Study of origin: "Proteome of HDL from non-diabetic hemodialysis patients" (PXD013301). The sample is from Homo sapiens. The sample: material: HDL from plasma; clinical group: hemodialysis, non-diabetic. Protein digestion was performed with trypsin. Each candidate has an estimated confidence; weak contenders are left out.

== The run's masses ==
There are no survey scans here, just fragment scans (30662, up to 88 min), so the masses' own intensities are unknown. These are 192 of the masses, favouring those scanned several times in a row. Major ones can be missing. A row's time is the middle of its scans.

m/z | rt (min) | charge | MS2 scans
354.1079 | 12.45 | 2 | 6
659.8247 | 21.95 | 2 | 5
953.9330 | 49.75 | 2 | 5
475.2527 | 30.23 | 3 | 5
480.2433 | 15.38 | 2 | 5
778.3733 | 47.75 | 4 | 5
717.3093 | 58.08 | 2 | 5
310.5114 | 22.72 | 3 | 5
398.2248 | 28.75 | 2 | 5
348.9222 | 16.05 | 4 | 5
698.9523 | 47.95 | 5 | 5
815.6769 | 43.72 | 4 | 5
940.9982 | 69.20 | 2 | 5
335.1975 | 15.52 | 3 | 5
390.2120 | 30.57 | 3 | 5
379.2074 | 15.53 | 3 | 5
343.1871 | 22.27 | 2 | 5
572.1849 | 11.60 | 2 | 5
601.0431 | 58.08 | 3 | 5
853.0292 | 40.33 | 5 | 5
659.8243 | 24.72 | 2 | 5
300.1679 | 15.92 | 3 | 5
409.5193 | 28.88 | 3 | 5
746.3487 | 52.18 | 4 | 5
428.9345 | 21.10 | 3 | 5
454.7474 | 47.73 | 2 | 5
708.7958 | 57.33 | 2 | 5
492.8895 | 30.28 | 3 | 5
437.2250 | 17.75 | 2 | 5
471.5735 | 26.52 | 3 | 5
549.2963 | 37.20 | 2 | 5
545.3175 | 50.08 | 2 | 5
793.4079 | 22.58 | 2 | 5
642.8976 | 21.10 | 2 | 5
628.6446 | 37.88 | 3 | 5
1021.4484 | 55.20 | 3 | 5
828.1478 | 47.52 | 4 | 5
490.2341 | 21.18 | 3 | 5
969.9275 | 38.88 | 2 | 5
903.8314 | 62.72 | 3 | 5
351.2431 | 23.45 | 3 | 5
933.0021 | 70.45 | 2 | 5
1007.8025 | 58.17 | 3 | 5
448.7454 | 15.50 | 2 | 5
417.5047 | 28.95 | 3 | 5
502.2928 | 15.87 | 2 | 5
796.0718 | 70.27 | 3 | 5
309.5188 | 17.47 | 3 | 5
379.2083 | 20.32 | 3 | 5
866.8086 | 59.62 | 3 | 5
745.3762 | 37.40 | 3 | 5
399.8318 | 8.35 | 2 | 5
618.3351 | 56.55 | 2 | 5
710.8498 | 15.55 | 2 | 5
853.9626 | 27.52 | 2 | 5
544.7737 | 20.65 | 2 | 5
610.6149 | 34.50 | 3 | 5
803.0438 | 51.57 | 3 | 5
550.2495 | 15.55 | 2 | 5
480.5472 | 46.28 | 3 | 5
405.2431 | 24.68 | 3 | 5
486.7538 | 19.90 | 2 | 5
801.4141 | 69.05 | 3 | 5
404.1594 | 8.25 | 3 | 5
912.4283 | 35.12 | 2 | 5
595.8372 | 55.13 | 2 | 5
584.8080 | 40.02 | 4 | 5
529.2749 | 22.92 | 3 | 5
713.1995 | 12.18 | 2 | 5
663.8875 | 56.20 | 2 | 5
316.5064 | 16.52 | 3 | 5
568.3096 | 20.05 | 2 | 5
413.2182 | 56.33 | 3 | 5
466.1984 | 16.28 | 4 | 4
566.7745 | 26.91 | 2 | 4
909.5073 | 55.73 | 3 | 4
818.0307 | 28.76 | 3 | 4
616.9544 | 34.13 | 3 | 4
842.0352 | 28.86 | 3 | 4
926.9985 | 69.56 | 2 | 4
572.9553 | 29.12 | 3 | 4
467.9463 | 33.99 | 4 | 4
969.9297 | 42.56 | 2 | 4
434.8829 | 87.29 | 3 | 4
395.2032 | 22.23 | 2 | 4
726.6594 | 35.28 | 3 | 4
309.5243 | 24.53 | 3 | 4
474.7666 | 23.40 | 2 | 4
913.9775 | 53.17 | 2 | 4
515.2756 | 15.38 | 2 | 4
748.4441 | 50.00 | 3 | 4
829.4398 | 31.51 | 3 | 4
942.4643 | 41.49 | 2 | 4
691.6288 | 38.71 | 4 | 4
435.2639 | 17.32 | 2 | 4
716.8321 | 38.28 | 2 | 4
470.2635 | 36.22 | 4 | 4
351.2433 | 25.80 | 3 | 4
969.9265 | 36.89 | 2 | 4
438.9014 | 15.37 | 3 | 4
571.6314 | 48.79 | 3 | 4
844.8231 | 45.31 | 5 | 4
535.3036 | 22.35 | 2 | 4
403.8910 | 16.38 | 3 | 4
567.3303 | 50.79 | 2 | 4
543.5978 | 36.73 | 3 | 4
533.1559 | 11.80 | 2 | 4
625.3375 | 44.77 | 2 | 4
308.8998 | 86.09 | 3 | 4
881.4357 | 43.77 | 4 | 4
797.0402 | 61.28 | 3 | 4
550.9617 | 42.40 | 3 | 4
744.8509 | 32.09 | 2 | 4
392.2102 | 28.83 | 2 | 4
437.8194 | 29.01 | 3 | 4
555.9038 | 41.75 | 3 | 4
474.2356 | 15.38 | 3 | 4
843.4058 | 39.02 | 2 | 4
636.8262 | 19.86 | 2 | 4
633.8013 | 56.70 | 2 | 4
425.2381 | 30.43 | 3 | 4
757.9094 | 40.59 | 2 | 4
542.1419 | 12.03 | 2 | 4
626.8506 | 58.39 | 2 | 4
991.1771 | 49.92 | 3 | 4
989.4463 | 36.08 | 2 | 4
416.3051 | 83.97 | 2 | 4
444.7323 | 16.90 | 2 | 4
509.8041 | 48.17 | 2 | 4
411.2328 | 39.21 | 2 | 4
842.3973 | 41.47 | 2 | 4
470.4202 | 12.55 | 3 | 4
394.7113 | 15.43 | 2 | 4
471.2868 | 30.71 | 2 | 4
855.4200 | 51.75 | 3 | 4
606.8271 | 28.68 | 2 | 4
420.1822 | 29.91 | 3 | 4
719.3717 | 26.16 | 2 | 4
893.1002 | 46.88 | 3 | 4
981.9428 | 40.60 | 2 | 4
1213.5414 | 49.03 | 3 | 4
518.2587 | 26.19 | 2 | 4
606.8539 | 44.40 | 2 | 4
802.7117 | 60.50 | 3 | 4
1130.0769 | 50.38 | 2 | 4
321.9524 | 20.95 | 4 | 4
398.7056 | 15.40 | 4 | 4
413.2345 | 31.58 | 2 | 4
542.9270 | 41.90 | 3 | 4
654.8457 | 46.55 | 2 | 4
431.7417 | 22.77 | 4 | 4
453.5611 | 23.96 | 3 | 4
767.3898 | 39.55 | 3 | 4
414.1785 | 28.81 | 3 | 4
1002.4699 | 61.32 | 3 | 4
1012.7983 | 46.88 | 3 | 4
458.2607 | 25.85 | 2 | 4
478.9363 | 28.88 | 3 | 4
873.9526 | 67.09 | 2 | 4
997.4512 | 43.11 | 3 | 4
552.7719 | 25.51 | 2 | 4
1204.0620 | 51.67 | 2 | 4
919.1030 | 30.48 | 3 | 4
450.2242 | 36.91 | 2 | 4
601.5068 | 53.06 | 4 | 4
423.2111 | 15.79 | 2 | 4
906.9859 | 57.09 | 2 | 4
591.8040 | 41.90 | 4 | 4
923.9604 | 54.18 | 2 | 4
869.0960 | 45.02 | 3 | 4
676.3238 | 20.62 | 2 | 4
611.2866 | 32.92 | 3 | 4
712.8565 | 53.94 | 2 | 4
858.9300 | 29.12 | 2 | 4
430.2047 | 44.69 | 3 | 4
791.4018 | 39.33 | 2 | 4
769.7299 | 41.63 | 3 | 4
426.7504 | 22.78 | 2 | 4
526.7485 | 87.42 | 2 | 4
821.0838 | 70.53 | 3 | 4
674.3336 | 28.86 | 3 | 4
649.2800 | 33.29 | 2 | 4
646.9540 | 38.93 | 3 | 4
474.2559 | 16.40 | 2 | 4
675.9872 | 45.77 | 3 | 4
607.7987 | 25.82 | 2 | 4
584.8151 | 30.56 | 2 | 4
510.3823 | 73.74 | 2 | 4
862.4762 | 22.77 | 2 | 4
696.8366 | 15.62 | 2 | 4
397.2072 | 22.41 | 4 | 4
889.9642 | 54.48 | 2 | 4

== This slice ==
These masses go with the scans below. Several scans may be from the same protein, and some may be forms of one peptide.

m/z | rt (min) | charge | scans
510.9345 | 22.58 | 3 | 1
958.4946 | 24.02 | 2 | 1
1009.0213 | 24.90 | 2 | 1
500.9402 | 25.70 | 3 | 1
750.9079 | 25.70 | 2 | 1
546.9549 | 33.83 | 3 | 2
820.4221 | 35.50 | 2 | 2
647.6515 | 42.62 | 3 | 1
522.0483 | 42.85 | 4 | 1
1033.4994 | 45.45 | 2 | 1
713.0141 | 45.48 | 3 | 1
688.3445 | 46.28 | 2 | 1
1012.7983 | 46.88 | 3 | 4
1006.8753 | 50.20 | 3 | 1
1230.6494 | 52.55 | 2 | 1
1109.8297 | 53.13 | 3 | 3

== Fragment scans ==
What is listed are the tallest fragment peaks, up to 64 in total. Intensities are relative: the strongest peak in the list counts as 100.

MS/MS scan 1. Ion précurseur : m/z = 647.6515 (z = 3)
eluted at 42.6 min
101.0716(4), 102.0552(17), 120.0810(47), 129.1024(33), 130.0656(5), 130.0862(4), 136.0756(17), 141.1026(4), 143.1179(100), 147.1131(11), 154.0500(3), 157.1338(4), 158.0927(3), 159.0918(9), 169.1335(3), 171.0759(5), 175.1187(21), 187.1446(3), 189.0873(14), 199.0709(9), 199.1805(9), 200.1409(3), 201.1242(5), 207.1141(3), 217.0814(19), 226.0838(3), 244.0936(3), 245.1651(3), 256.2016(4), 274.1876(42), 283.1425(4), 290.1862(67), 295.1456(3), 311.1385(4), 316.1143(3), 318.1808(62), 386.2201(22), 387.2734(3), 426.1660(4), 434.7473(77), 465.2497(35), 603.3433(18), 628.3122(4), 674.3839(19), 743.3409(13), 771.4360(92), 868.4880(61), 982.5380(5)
Proposed peptide: (+57.02)-IFFYDSENPPASEVLR
Conf.: 75%
Protein: Serum paraoxonase/arylesterase 1 (PON1, P27169), if the peptide is right
Fragment matches: 102.0552 = E immonium, 120.0810 = F immonium, 136.0756 = Y immonium, 143.1179 = a1, 158.0927 = y1-17, 175.1187 = y1, 189.0873 = internal SE-28, 199.0709 = internal SE-18, 217.0814 = internal SE, 226.0838 = internal EN-18, 244.0936 = internal EN, 283.1425 = internal FY-28, 290.1862 = a2, 295.1456 = internal FF, 311.1385 = internal FY, 318.1808 = b2, 386.2201 = y7(2+), 387.2734 = y3, 426.1660 = internal FYD, 434.7473 = y8(2+), 465.2497 = b3, 603.3433 = y5, 628.3122 = b4, 674.3839 = y6, 743.3409 = b5, 771.4360 = y7, 868.4880 = y8, 982.5380 = y9

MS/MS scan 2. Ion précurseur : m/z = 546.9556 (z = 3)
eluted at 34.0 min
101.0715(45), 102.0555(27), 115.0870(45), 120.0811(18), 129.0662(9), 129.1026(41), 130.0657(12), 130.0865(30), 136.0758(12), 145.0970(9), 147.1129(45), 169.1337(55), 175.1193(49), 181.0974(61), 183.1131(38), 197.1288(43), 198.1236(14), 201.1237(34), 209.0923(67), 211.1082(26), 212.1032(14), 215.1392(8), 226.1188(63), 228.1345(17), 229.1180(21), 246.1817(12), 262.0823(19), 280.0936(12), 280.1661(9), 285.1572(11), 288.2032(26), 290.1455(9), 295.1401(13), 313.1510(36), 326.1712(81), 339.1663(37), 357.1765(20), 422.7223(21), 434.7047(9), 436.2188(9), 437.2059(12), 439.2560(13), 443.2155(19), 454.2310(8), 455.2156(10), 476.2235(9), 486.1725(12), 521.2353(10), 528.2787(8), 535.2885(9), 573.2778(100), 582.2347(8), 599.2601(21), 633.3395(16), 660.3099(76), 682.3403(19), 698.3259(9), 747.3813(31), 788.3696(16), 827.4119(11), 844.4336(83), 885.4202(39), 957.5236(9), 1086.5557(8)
Proposed peptide: EVQPVELPNC(+57.02)NLVK
Conf.: 99%
Protein: Serum paraoxonase/arylesterase 1 (PON1, P27169)
Fragment matches: 101.0715 = Q immonium, 102.0555 = a1, 129.1026 = y1-18, 130.0865 = y1-17, 147.1129 = y1, 201.1237 = a2, 211.1082 = b2-18, 229.1180 = b2, 246.1817 = y2, 326.1712 = internal PVE, 339.1663 = b3-18, 357.1765 = b3, 422.7223 = y7(2+), 436.2188 = b4-18, 437.2059 = b4-17, 439.2560 = internal PVEL, 454.2310 = b4, 535.2885 = b5-18, 599.2601 = internal PNC(+57.02)NL, 633.3395 = y5, 682.3403 = b6, 698.3259 = internal PNC(+57.02)NLV, 747.3813 = y6, 827.4119 = y7-17, 844.4336 = y7, 957.5236 = y8, 1086.5557 = y9

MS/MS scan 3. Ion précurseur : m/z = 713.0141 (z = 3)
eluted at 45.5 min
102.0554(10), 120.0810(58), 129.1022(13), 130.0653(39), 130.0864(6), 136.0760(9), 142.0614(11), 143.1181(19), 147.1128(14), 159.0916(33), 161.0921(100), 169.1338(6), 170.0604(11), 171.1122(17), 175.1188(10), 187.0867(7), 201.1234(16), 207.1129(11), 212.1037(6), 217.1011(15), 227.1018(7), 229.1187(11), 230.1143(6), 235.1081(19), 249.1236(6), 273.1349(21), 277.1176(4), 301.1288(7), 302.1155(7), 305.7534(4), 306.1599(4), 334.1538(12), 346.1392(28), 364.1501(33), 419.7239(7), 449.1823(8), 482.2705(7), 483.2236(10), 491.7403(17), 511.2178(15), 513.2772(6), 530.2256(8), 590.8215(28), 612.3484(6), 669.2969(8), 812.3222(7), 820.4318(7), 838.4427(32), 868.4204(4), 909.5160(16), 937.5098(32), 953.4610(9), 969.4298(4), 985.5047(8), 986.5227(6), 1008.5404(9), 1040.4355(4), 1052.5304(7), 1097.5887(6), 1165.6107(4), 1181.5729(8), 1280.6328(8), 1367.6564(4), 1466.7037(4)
Proposed peptide: FSEFWDLDPEVRPTSAVAA
Conf.: 90%
Protein: Apolipoprotein C-III (APOC3, P02656)
Fragment matches: 102.0554 = E immonium, 120.0810 = F immonium, 159.0916 = W immonium, 161.0921 = y2, 207.1129 = a2, 235.1081 = b2, 346.1392 = b3-18, 364.1501 = b3, 449.1823 = internal FWD, 482.2705 = internal PEVR, 483.2236 = a4, 511.2178 = b4, 530.2256 = internal WDLD, 812.3222 = b6, 1040.4355 = b8, 1097.5887 = y11

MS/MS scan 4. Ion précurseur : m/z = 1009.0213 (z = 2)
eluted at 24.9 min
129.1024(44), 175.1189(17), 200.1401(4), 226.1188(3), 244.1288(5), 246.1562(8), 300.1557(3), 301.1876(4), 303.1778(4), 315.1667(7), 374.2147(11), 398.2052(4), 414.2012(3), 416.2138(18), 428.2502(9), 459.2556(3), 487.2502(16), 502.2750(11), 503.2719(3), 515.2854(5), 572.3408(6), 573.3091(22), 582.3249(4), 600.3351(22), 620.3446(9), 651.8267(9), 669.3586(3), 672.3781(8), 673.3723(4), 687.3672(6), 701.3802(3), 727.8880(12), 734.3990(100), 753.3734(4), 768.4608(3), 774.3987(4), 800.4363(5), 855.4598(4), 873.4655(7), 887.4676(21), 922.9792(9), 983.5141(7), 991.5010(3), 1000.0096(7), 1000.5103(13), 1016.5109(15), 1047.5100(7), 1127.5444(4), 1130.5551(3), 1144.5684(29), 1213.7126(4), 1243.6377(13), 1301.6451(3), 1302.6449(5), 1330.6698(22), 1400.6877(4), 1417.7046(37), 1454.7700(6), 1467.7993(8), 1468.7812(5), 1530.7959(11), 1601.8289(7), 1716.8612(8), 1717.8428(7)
Proposed peptide: TAKDALSSVQESQVAQQAR
Conf.: 99%
Protein: Apolipoprotein C-III (APOC3, P02656)
Fragment matches: 175.1189 = y1, 200.1401 = internal AK, 244.1288 = internal KD, 246.1562 = y2, 300.1557 = internal DAL, 301.1876 = b3, 315.1667 = internal AKD, 374.2147 = y3, 398.2052 = b4-18, 416.2138 = b4, 428.2502 = internal KDAL, 459.2556 = a5, 487.2502 = b5, 502.2750 = y4, 572.3408 = a6, 573.3091 = y5, 582.3249 = b6-18, 600.3351 = b6, 669.3586 = b7-18, 672.3781 = y6, 687.3672 = b7, 774.3987 = b8, 800.4363 = y7, 855.4598 = b9-18, 873.4655 = b9, 887.4676 = y8, 922.9792 = y17(2+), 983.5141 = b10-18, 1000.0096 = precursor-18(2+), 1000.5103 = precursor-17(2+), 1016.5109 = y9, 1127.5444 = y10-17, 1144.5684 = y10, 1243.6377 = y11, 1330.6698 = y12, 1400.6877 = y13-17, 1417.7046 = y13, 1530.7959 = y14, 1601.8289 = y15, 1716.8612 = y16

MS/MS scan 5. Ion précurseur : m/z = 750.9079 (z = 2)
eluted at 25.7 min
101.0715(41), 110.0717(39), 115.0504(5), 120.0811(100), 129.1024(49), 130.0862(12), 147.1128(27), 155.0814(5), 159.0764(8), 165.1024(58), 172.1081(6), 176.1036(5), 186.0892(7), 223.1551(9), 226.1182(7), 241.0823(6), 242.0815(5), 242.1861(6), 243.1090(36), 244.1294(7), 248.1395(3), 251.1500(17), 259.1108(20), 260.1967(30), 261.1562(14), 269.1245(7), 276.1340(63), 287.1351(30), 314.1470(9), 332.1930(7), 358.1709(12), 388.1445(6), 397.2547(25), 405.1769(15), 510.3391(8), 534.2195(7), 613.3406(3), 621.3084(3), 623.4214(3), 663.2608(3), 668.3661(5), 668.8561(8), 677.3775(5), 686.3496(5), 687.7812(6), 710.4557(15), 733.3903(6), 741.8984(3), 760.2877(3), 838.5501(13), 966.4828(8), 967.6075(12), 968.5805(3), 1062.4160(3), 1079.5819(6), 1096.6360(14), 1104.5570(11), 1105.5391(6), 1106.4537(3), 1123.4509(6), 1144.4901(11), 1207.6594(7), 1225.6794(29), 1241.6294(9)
Proposed peptide: FQEEEKSLLHLK
Conf.: 99%
Protein: Serum paraoxonase/arylesterase 1 (PON1, P27169)
Fragment matches: 101.0715 = Q immonium, 110.0717 = H immonium, 120.0811 = F immonium, 129.1024 = y1-18, 130.0862 = y1-17, 147.1128 = y1, 223.1551 = internal LH-28, 242.1861 = y2-18, 248.1395 = a2, 251.1500 = internal LH, 259.1108 = b2-17, 260.1967 = y2, 276.1340 = b2, 397.2547 = y3, 405.1769 = b3, 510.3391 = y4, 534.2195 = b4, 613.3406 = y10(2+), 621.3084 = b10(2+), 623.4214 = y5, 663.2608 = b5, 668.3661 = y11-18(2+), 677.3775 = y11(2+), 710.4557 = y6, 741.8984 = precursor-18(2+), 838.5501 = y7, 1096.6360 = y9, 1104.5570 = b9, 1207.6594 = y10-18, 1225.6794 = y10

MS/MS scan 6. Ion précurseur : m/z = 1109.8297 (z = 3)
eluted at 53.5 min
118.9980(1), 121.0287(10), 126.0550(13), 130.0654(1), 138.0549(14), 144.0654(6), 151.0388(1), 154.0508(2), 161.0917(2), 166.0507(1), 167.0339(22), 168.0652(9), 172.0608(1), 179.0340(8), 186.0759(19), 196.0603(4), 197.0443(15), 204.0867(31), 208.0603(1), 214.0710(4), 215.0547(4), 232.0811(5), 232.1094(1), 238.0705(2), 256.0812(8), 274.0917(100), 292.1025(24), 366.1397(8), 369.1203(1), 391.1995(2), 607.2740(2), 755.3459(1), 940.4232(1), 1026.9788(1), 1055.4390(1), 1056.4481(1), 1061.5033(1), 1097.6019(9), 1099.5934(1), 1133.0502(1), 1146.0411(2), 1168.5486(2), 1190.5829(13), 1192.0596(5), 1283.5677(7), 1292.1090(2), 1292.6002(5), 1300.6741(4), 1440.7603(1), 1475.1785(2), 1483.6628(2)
Proposed peptide: DKFSEFWDLDPEVRPTSAVAA + O-linked sugar of composition HexNAc1Hex1NeuAc2 (+947.323 Da) (site open)
Conf.: 90%
Protein: Apolipoprotein C-III (APOC3, P02656)
Fragment matches: 138.0549 = HexNAc fragment, 144.0654 = HexNAc fragment, 161.0917 = y2, 168.0652 = HexNAc-2H2O, 186.0759 = HexNAc-H2O, 204.0867 = HexNAc, 274.0917 = NeuAc-H2O, 292.1025 = NeuAc, 366.1397 = HexHexNAc, 391.1995 = b3, 607.2740 = b5, 940.4232 = b7, 1055.4390 = b8, 1056.4481 = b8 iso1, 1097.6019 = y11, 1133.0502 = y20(2+), 1146.0411 = b20(2+), 1168.5486 = b9, 1190.5829 = Y0(2+), 1283.5677 = b10, 1292.1090 = Y1(2+), 1292.6002 = Y1(2+) iso1, 1440.7603 = y14

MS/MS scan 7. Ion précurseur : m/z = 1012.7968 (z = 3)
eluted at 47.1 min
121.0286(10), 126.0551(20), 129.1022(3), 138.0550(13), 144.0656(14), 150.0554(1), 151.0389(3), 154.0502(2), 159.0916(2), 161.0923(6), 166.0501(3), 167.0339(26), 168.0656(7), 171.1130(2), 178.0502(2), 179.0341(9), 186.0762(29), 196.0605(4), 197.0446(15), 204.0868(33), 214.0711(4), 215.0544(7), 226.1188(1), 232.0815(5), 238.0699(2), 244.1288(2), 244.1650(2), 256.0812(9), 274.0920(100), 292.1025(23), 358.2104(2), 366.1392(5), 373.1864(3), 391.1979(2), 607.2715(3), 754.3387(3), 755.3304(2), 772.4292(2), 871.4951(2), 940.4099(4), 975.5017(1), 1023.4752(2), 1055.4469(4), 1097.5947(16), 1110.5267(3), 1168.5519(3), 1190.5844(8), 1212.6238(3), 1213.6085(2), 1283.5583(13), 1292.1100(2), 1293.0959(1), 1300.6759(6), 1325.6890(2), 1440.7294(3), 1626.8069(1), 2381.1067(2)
Proposed peptide: DKFSEFWDLDPEVRPTSAVAA plus O-linked sugar of composition HexNAc1Hex1NeuAc1 (+656.228 Da), site not determined
Conf.: 90%
Protein: Apolipoprotein C-III (APOC3, P02656)
Fragment matches: 138.0550 = HexNAc fragment, 144.0656 = HexNAc fragment, 159.0916 = W immonium, 161.0923 = y2, 168.0656 = HexNAc-2H2O, 171.1130 = internal AV, 186.0762 = HexNAc-H2O, 204.0868 = HexNAc, 226.1188 = b2-18, 244.1288 = b2, 274.0920 = NeuAc-H2O, 292.1025 = NeuAc, 366.1392 = HexHexNAc, 373.1864 = b3-18, 391.1979 = b3, 607.2715 = b5, 754.3387 = b6, 755.3304 = b12(2+), 772.4292 = y8, 871.4951 = y9, 940.4099 = b7, 1055.4469 = b8, 1097.5947 = y11, 1110.5267 = b19(2+), 1190.5844 = Y0(2+), 1212.6238 = y12, 1283.5583 = b10, 1292.1100 = Y1(2+), 1325.6890 = y13, 1440.7294 = y14, 1626.8069 = y15

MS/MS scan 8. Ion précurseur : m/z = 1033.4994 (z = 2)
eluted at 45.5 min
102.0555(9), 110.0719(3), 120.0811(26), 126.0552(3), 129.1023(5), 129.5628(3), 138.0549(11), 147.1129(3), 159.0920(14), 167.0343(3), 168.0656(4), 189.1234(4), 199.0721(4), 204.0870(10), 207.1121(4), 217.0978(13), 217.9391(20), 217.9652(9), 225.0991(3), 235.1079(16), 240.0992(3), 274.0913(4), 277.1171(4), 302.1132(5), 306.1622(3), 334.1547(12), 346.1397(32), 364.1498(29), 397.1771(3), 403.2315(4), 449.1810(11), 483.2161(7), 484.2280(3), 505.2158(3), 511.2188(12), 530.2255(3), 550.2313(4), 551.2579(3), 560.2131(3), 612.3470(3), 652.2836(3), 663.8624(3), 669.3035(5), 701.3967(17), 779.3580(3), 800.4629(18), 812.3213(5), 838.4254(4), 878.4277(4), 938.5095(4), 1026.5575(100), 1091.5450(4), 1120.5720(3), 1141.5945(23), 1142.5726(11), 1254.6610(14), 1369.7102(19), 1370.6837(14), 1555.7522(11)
Against scan 3, this peptide measures about 71.04 Da lighter. Shared peaks include scan 3's b2, b3, b4 and b6. Shifted by that mass: that scan's y11 to 1026.5575 (y10 here).
Proposed peptide: FSEFWDLDPEVRPTSAVA
Conf.: 99%
Protein: Apolipoprotein C-III (APOC3, P02656)
Fragment matches: 102.0555 = E immonium, 120.0811 = F immonium, 159.0920 = W immonium, 189.1234 = y2, 207.1121 = a2, 217.0978 = b2-18, 235.1079 = b2, 277.1171 = internal EF, 302.1132 = internal WD, 306.1622 = internal FW-28, 334.1547 = internal FW, 346.1397 = b3-18, 364.1498 = b3, 449.1810 = internal FWD, 511.2188 = b4, 530.2255 = internal WDLD, 550.2313 = internal SEFW, 701.3967 = y7, 800.4629 = y8, 812.3213 = b6, 1026.5575 = y10, 1141.5945 = y11, 1254.6610 = y12, 1369.7102 = y13, 1555.7522 = y14

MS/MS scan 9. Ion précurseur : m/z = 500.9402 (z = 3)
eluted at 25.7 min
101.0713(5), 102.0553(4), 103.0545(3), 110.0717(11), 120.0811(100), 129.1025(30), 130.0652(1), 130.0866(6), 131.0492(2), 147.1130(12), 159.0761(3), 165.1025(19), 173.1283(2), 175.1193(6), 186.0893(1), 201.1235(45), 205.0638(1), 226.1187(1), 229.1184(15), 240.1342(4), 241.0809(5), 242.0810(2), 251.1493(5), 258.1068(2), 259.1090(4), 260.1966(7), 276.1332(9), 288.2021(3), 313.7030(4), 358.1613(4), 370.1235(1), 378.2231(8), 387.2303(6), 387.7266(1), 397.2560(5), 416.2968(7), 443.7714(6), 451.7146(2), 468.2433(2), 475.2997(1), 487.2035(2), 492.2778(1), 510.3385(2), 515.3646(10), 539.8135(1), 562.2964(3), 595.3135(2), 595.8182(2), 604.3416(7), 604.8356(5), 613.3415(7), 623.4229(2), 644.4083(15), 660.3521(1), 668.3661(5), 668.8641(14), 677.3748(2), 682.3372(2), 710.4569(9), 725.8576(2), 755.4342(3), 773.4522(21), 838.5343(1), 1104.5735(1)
Same neutral mass as scan 5, in a different charge state and at about the same time. The peaks in common include that scan's y1, y2, y3, y4, y5, y6, y10(2+) and y11(2+).
Proposed peptide: FQEEEKSLLHLK
Conf.: 99%
Protein: Serum paraoxonase/arylesterase 1 (PON1, P27169)
Fragment matches: 101.0713 = Q immonium, 102.0553 = E immonium, 110.0717 = H immonium, 120.0811 = F immonium, 129.1025 = y1-18, 130.0866 = y1-17, 147.1130 = y1, 173.1283 = internal SL-28, 201.1235 = internal SL, 251.1493 = internal LH, 258.1068 = internal QE, 259.1090 = b2-17, 260.1966 = y2, 276.1332 = b2, 397.2560 = y3, 475.2997 = y8-18(2+), 510.3385 = y4, 539.8135 = y9-18(2+), 604.3416 = y10-18(2+), 604.8356 = y10-17(2+), 613.3415 = y10(2+), 623.4229 = y5, 668.3661 = y11-18(2+), 668.8641 = y11-17(2+), 677.3748 = y11(2+), 710.4569 = y6

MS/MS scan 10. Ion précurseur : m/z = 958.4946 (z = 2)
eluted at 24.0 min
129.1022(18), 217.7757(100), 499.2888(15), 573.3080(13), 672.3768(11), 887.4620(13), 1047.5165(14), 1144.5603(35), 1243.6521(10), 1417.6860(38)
Relative to scan 4, this peptide measures about 101.05 Da lighter. Shared peaks include that scan's y5, y6, y8, y10, y11 and y13. Shifted by that mass: scan 4's b6 to 499.2888 (b5 here).
Proposed peptide: AKDALSSVQESQVAQQAR
Conf.: 90%
Protein: Apolipoprotein C-III (APOC3, P02656)
Fragment matches: 499.2888 = b5, 573.3080 = y5, 672.3768 = y6, 887.4620 = y8, 1144.5603 = y10, 1243.6521 = y11, 1417.6860 = y13

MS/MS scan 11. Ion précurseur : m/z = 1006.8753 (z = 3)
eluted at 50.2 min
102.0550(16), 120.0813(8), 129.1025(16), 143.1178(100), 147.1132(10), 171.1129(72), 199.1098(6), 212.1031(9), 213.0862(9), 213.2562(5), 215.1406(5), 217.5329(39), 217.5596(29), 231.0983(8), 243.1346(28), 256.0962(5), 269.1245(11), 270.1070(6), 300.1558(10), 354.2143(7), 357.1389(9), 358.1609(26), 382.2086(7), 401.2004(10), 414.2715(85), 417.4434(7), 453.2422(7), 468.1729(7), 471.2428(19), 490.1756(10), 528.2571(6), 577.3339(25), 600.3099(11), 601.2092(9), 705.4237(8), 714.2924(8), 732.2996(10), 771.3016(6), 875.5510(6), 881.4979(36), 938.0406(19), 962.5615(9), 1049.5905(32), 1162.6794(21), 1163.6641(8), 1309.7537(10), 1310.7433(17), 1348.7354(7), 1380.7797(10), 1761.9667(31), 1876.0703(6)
Proposed peptide: GIETGSEDLEILPNGLAFISSGLKYPGIK
Conf.: 99%
Protein: Serum paraoxonase/arylesterase 1 (PON1, P27169)
Fragment matches: 102.0550 = E immonium, 120.0813 = F immonium, 129.1025 = y1-18, 143.1178 = a2, 147.1132 = y1, 171.1129 = b2, 212.1031 = internal PN, 213.0862 = internal ET-18, 215.1406 = internal IE-28, 231.0983 = internal ET, 243.1346 = internal IE, 269.1245 = internal PNG, 300.1558 = b3, 358.1609 = internal EDL, 382.2086 = internal LPNG, 401.2004 = b4, 414.2715 = y4, 453.2422 = internal PNGLA, 471.2428 = internal DLEI, 577.3339 = y5, 600.3099 = internal PNGLAF, 705.4237 = y6, 771.3016 = b8-18, 875.5510 = y8, 881.4979 = y17(2+), 938.0406 = y18(2+), 962.5615 = y9, 1049.5905 = y10, 1162.6794 = y11, 1309.7537 = y12, 1380.7797 = y13, 1761.9667 = y17

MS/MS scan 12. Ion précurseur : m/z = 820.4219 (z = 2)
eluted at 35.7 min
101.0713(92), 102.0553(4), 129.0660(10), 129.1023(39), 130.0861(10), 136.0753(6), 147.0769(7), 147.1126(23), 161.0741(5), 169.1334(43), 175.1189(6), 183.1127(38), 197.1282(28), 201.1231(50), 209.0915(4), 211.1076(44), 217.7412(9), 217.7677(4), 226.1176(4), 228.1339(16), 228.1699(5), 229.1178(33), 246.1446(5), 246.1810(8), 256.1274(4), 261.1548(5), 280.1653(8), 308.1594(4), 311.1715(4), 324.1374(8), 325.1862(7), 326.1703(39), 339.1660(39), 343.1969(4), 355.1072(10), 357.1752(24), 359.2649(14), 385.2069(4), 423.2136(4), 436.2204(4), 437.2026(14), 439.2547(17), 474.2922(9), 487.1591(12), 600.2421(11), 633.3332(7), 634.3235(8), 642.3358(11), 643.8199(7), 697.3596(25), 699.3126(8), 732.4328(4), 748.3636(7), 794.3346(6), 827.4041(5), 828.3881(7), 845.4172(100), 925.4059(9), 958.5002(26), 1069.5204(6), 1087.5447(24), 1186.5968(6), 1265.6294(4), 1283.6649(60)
Compared with scan 2, the neutral mass is about 0.98 Da heavier. Shared peaks include that scan's b2, b3, y1 and y2. Shifted by that mass, divided by the ion's charge: that scan's y5 to 634.3235, y6 to 748.3636, y7 to 845.4172, y7(2+) to 423.2136, y8 to 958.5002.
Proposed peptide: EVQPVELPNC(+57.02)N(+0.98)LVK
Conf.: 98%
Protein: Serum paraoxonase/arylesterase 1 (PON1, P27169)
Fragment matches: 101.0713 = Q immonium, 102.0553 = a1, 129.1023 = y1-18, 130.0861 = y1-17, 147.1126 = y1, 169.1334 = internal PV-28, 197.1282 = internal PV, 201.1231 = a2, 211.1076 = b2-18, 226.1176 = internal QP, 228.1339 = internal VQ, 228.1699 = y2-18, 229.1178 = b2, 246.1810 = y2, 308.1594 = internal PVE-18, 325.1862 = internal VQP, 326.1703 = internal PVE, 339.1660 = b3-18, 357.1752 = b3, 359.2649 = y3, 423.2136 = y7(2+), 436.2204 = b4-18, 437.2026 = b4-17, 439.2547 = internal PVEL, 474.2922 = y4, 487.1591 = internal PNC(+57.02)N(+0.98), 600.2421 = internal PNC(+57.02)N(+0.98)L, 633.3332 = y11-18(2+), 634.3235 = y5, 642.3358 = y11(2+), 697.3596 = y12-18(2+), 699.3126 = internal PNC(+57.02)N(+0.98)LV, 748.3636 = y6, 828.3881 = y7-17, 845.4172 = y7, 958.5002 = y8, 1087.5447 = y9, 1283.6649 = y11

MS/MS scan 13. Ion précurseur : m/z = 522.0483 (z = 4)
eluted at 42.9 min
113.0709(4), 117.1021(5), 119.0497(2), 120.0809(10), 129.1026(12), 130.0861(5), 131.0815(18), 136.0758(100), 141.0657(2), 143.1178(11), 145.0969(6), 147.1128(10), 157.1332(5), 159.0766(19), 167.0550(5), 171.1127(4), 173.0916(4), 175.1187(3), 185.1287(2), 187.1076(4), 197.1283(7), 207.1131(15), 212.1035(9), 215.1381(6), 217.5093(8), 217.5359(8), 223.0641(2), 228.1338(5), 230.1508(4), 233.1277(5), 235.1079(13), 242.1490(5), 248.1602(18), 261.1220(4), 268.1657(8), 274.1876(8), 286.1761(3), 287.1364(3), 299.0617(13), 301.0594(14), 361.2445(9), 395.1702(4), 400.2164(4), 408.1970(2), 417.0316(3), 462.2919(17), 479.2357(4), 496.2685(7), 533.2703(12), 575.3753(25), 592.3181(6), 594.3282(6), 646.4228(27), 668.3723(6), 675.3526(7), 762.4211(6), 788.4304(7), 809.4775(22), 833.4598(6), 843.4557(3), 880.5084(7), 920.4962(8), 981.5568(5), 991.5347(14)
Proposed peptide: ASAGLLGAHAAAITAYALTLTK
Conf.: 99%
Protein: Complement C4-A (C4A, P0C0L4) (or a close relative)
Fragment matches: 129.1026 = y1-18, 130.0861 = y1-17, 131.0815 = a2, 136.0758 = Y immonium, 141.0657 = b2-18, 143.1178 = internal GL-28, 145.0969 = internal TA-28, 147.1128 = y1, 157.1332 = internal AI-28, 159.0766 = b2, 171.1127 = internal GL, 173.0916 = internal TA, 185.1287 = internal AI, 197.1283 = internal IT-18, 207.1131 = internal AY-28, 212.1035 = b3-18, 215.1381 = internal IT, 230.1508 = y2-18, 235.1079 = internal AY, 242.1490 = internal AGL, 248.1602 = y2, 268.1657 = internal AIT-18, 286.1761 = internal AIT, 287.1364 = b4, 361.2445 = y3, 400.2164 = b5, 462.2919 = y4, 496.2685 = b12(2+), 575.3753 = y5, 594.3282 = b14-18(2+), 809.4775 = y7, 880.5084 = y8, 920.4962 = b11, 981.5568 = y9, 991.5347 = b12

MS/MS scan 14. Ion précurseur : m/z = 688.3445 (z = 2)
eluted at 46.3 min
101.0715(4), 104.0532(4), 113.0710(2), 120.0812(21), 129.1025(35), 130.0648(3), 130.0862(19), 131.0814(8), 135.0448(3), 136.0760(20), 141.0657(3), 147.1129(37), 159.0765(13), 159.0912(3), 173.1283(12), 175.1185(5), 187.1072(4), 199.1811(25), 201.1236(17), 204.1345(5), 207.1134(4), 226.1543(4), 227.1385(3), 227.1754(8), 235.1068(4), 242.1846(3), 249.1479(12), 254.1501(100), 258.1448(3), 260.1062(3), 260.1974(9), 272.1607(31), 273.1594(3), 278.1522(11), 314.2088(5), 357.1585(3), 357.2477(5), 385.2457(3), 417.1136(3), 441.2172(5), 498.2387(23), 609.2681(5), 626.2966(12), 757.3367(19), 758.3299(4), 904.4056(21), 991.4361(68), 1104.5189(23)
Proposed peptide: ASLLSFMQGYMK
Conf.: 99%
Protein: Apolipoprotein C-III (APOC3, P02656)
Fragment matches: 101.0715 = Q immonium, 104.0532 = M immonium, 120.0812 = F immonium, 129.1025 = y1-18, 130.0862 = y1-17, 131.0814 = a2, 136.0760 = Y immonium, 141.0657 = b2-18, 147.1129 = y1, 159.0765 = b2, 173.1283 = internal SL-28, 199.1811 = internal LL-28, 201.1236 = internal SL, 207.1134 = internal SF-28, 227.1754 = internal LL, 235.1068 = internal SF, 254.1501 = b3-18, 260.1062 = internal MQ, 272.1607 = b3, 278.1522 = y2, 314.2088 = internal SLL, 357.2477 = a4, 385.2457 = b4, 441.2172 = y3, 498.2387 = y4, 609.2681 = y5-17, 626.2966 = y5, 757.3367 = y6, 904.4056 = y7, 991.4361 = y8, 1104.5189 = y9

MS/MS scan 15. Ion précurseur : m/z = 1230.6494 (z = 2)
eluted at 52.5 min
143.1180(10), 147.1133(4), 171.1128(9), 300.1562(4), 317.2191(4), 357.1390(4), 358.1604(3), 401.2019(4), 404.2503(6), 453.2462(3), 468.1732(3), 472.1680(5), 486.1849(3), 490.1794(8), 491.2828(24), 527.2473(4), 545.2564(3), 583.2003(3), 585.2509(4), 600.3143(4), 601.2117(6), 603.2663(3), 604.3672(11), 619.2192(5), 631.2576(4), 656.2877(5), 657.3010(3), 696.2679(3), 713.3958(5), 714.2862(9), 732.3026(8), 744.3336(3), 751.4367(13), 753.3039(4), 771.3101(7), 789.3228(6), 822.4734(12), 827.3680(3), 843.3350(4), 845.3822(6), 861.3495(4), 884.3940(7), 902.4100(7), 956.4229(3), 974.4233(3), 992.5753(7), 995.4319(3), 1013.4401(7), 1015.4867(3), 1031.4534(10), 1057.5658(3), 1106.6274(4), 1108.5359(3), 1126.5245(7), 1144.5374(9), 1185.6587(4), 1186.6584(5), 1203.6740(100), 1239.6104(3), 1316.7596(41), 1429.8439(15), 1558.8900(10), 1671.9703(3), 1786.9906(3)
Compared with scan 11, the neutral mass is about 558.32 Da lighter. Shared peaks include that scan's b2, b3, b4 and y1. Shifted by that mass: that scan's y9 to 404.2503 (y4 here), y10 to 491.2828 (y5 here), y11 to 604.3672 (y6 here), y12 to 751.4367 (y7 here), y13 to 822.4734 (y8 here).
Proposed peptide: GIETGSEDLEILPNGLAFISSGLK
Conf.: 99%
Protein: Serum paraoxonase/arylesterase 1 (PON1, P27169)
Fragment matches: 143.1180 = a2, 147.1133 = y1, 171.1128 = b2, 300.1562 = b3, 317.2191 = y3, 358.1604 = internal EDL, 401.2019 = b4, 404.2503 = y4, 453.2462 = internal PNGLA, 491.2828 = y5, 527.2473 = b6-18, 545.2564 = b6, 600.3143 = internal PNGLAF, 604.3672 = y6, 656.2877 = b7-18, 751.4367 = y7, 771.3101 = b8-18, 789.3228 = b8, 822.4734 = y8, 884.3940 = b9-18, 902.4100 = b9, 992.5753 = y10, 1013.4401 = b10-18, 1031.4534 = b10, 1106.6274 = y11, 1126.5245 = b11-18, 1144.5374 = b11, 1185.6587 = y12-18, 1186.6584 = y12-17, 1203.6740 = y12, 1239.6104 = b12-18, 1316.7596 = y13, 1429.8439 = y14, 1558.8900 = y15, 1671.9703 = y16, 1786.9906 = y17

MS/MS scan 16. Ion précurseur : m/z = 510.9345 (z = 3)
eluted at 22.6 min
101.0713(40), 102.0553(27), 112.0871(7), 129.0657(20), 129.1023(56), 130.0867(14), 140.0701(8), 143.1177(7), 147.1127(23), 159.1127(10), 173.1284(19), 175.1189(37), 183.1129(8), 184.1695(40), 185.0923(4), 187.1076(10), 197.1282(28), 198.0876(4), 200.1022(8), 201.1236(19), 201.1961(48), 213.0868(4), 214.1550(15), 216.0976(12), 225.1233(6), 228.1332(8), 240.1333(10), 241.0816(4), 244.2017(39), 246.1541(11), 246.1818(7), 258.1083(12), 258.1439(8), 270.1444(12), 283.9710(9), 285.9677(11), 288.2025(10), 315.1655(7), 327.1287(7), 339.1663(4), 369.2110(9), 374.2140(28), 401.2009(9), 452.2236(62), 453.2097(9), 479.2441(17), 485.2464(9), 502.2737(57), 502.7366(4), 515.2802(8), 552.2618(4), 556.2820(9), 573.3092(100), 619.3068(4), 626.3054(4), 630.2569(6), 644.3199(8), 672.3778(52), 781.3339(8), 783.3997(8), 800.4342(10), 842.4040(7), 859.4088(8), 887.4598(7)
Against scan 10, this peptide measures about 385.19 Da lighter. Recurring here: scan 10's y5, y6 and y8.
Proposed peptide: LSSVQESQVAQQAR
Conf.: 99%
Protein: Apolipoprotein C-III (APOC3, P02656)
Fragment matches: 101.0713 = Q immonium, 102.0553 = E immonium, 112.0871 = R-17 immonium, 173.1284 = a2, 175.1189 = y1, 183.1129 = b2-18, 201.1236 = b2, 246.1541 = y2, 270.1444 = b3-18, 315.1655 = internal SVQ, 369.2110 = b4-18, 374.2140 = y3, 485.2464 = y4-17, 502.2737 = y4, 515.2802 = b5, 556.2820 = y5-17, 573.3092 = y5, 626.3054 = b6-18, 644.3199 = b6, 672.3778 = y6, 783.3997 = y7-17, 800.4342 = y7, 842.4040 = b8-17, 859.4088 = b8, 887.4598 = y8

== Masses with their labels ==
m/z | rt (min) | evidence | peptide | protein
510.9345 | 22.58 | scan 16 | LSSVQESQVAQQAR | APOC3
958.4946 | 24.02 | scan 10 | AKDALSSVQESQVAQQAR | APOC3
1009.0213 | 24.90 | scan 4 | TAKDALSSVQESQVAQQAR | APOC3
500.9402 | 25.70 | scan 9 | FQEEEKSLLHLK | PON1
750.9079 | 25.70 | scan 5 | FQEEEKSLLHLK | PON1
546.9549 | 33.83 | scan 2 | EVQPVELPNC(+57.02)NLVK | PON1
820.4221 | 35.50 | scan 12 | EVQPVELPNC(+57.02)N(+0.98)LVK | PON1
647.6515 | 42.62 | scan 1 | (+57.02)-IFFYDSENPPASEVLR (uncertain) | PON1, if the peptide is right
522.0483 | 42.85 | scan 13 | ASAGLLGAHAAAITAYALTLTK | C4A (or a close relative)
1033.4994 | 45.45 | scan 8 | FSEFWDLDPEVRPTSAVA | APOC3
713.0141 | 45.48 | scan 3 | FSEFWDLDPEVRPTSAVAA | APOC3
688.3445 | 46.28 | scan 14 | ASLLSFMQGYMK | APOC3
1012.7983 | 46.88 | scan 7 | DKFSEFWDLDPEVRPTSAVAA with O-linked sugar of composition HexNAc1Hex1NeuAc1 (+656.228 Da) (unlocalised) | APOC3
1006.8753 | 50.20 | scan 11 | GIETGSEDLEILPNGLAFISSGLKYPGIK | PON1
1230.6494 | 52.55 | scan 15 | GIETGSEDLEILPNGLAFISSGLK | PON1
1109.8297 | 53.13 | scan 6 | DKFSEFWDLDPEVRPTSAVAA plus O-linked sugar of composition HexNAc1Hex1NeuAc2 (+947.323 Da), site not determined | APOC3

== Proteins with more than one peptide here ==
- Scans 2, 5, 9, 11, 12 and 15: 4 peptides of Serum paraoxonase/arylesterase 1 (PON1, P27169). These scans cover residues 33-75 and 146-157 of its 355 residues. Scan 1 may belong here too.
- Scans 3, 4, 6, 7, 8, 10, 14 and 16: 7 peptides of Apolipoprotein C-III (APOC3, P02656). These scans cover residues 26-37, 42-60 and 79-99 of its 99 residues.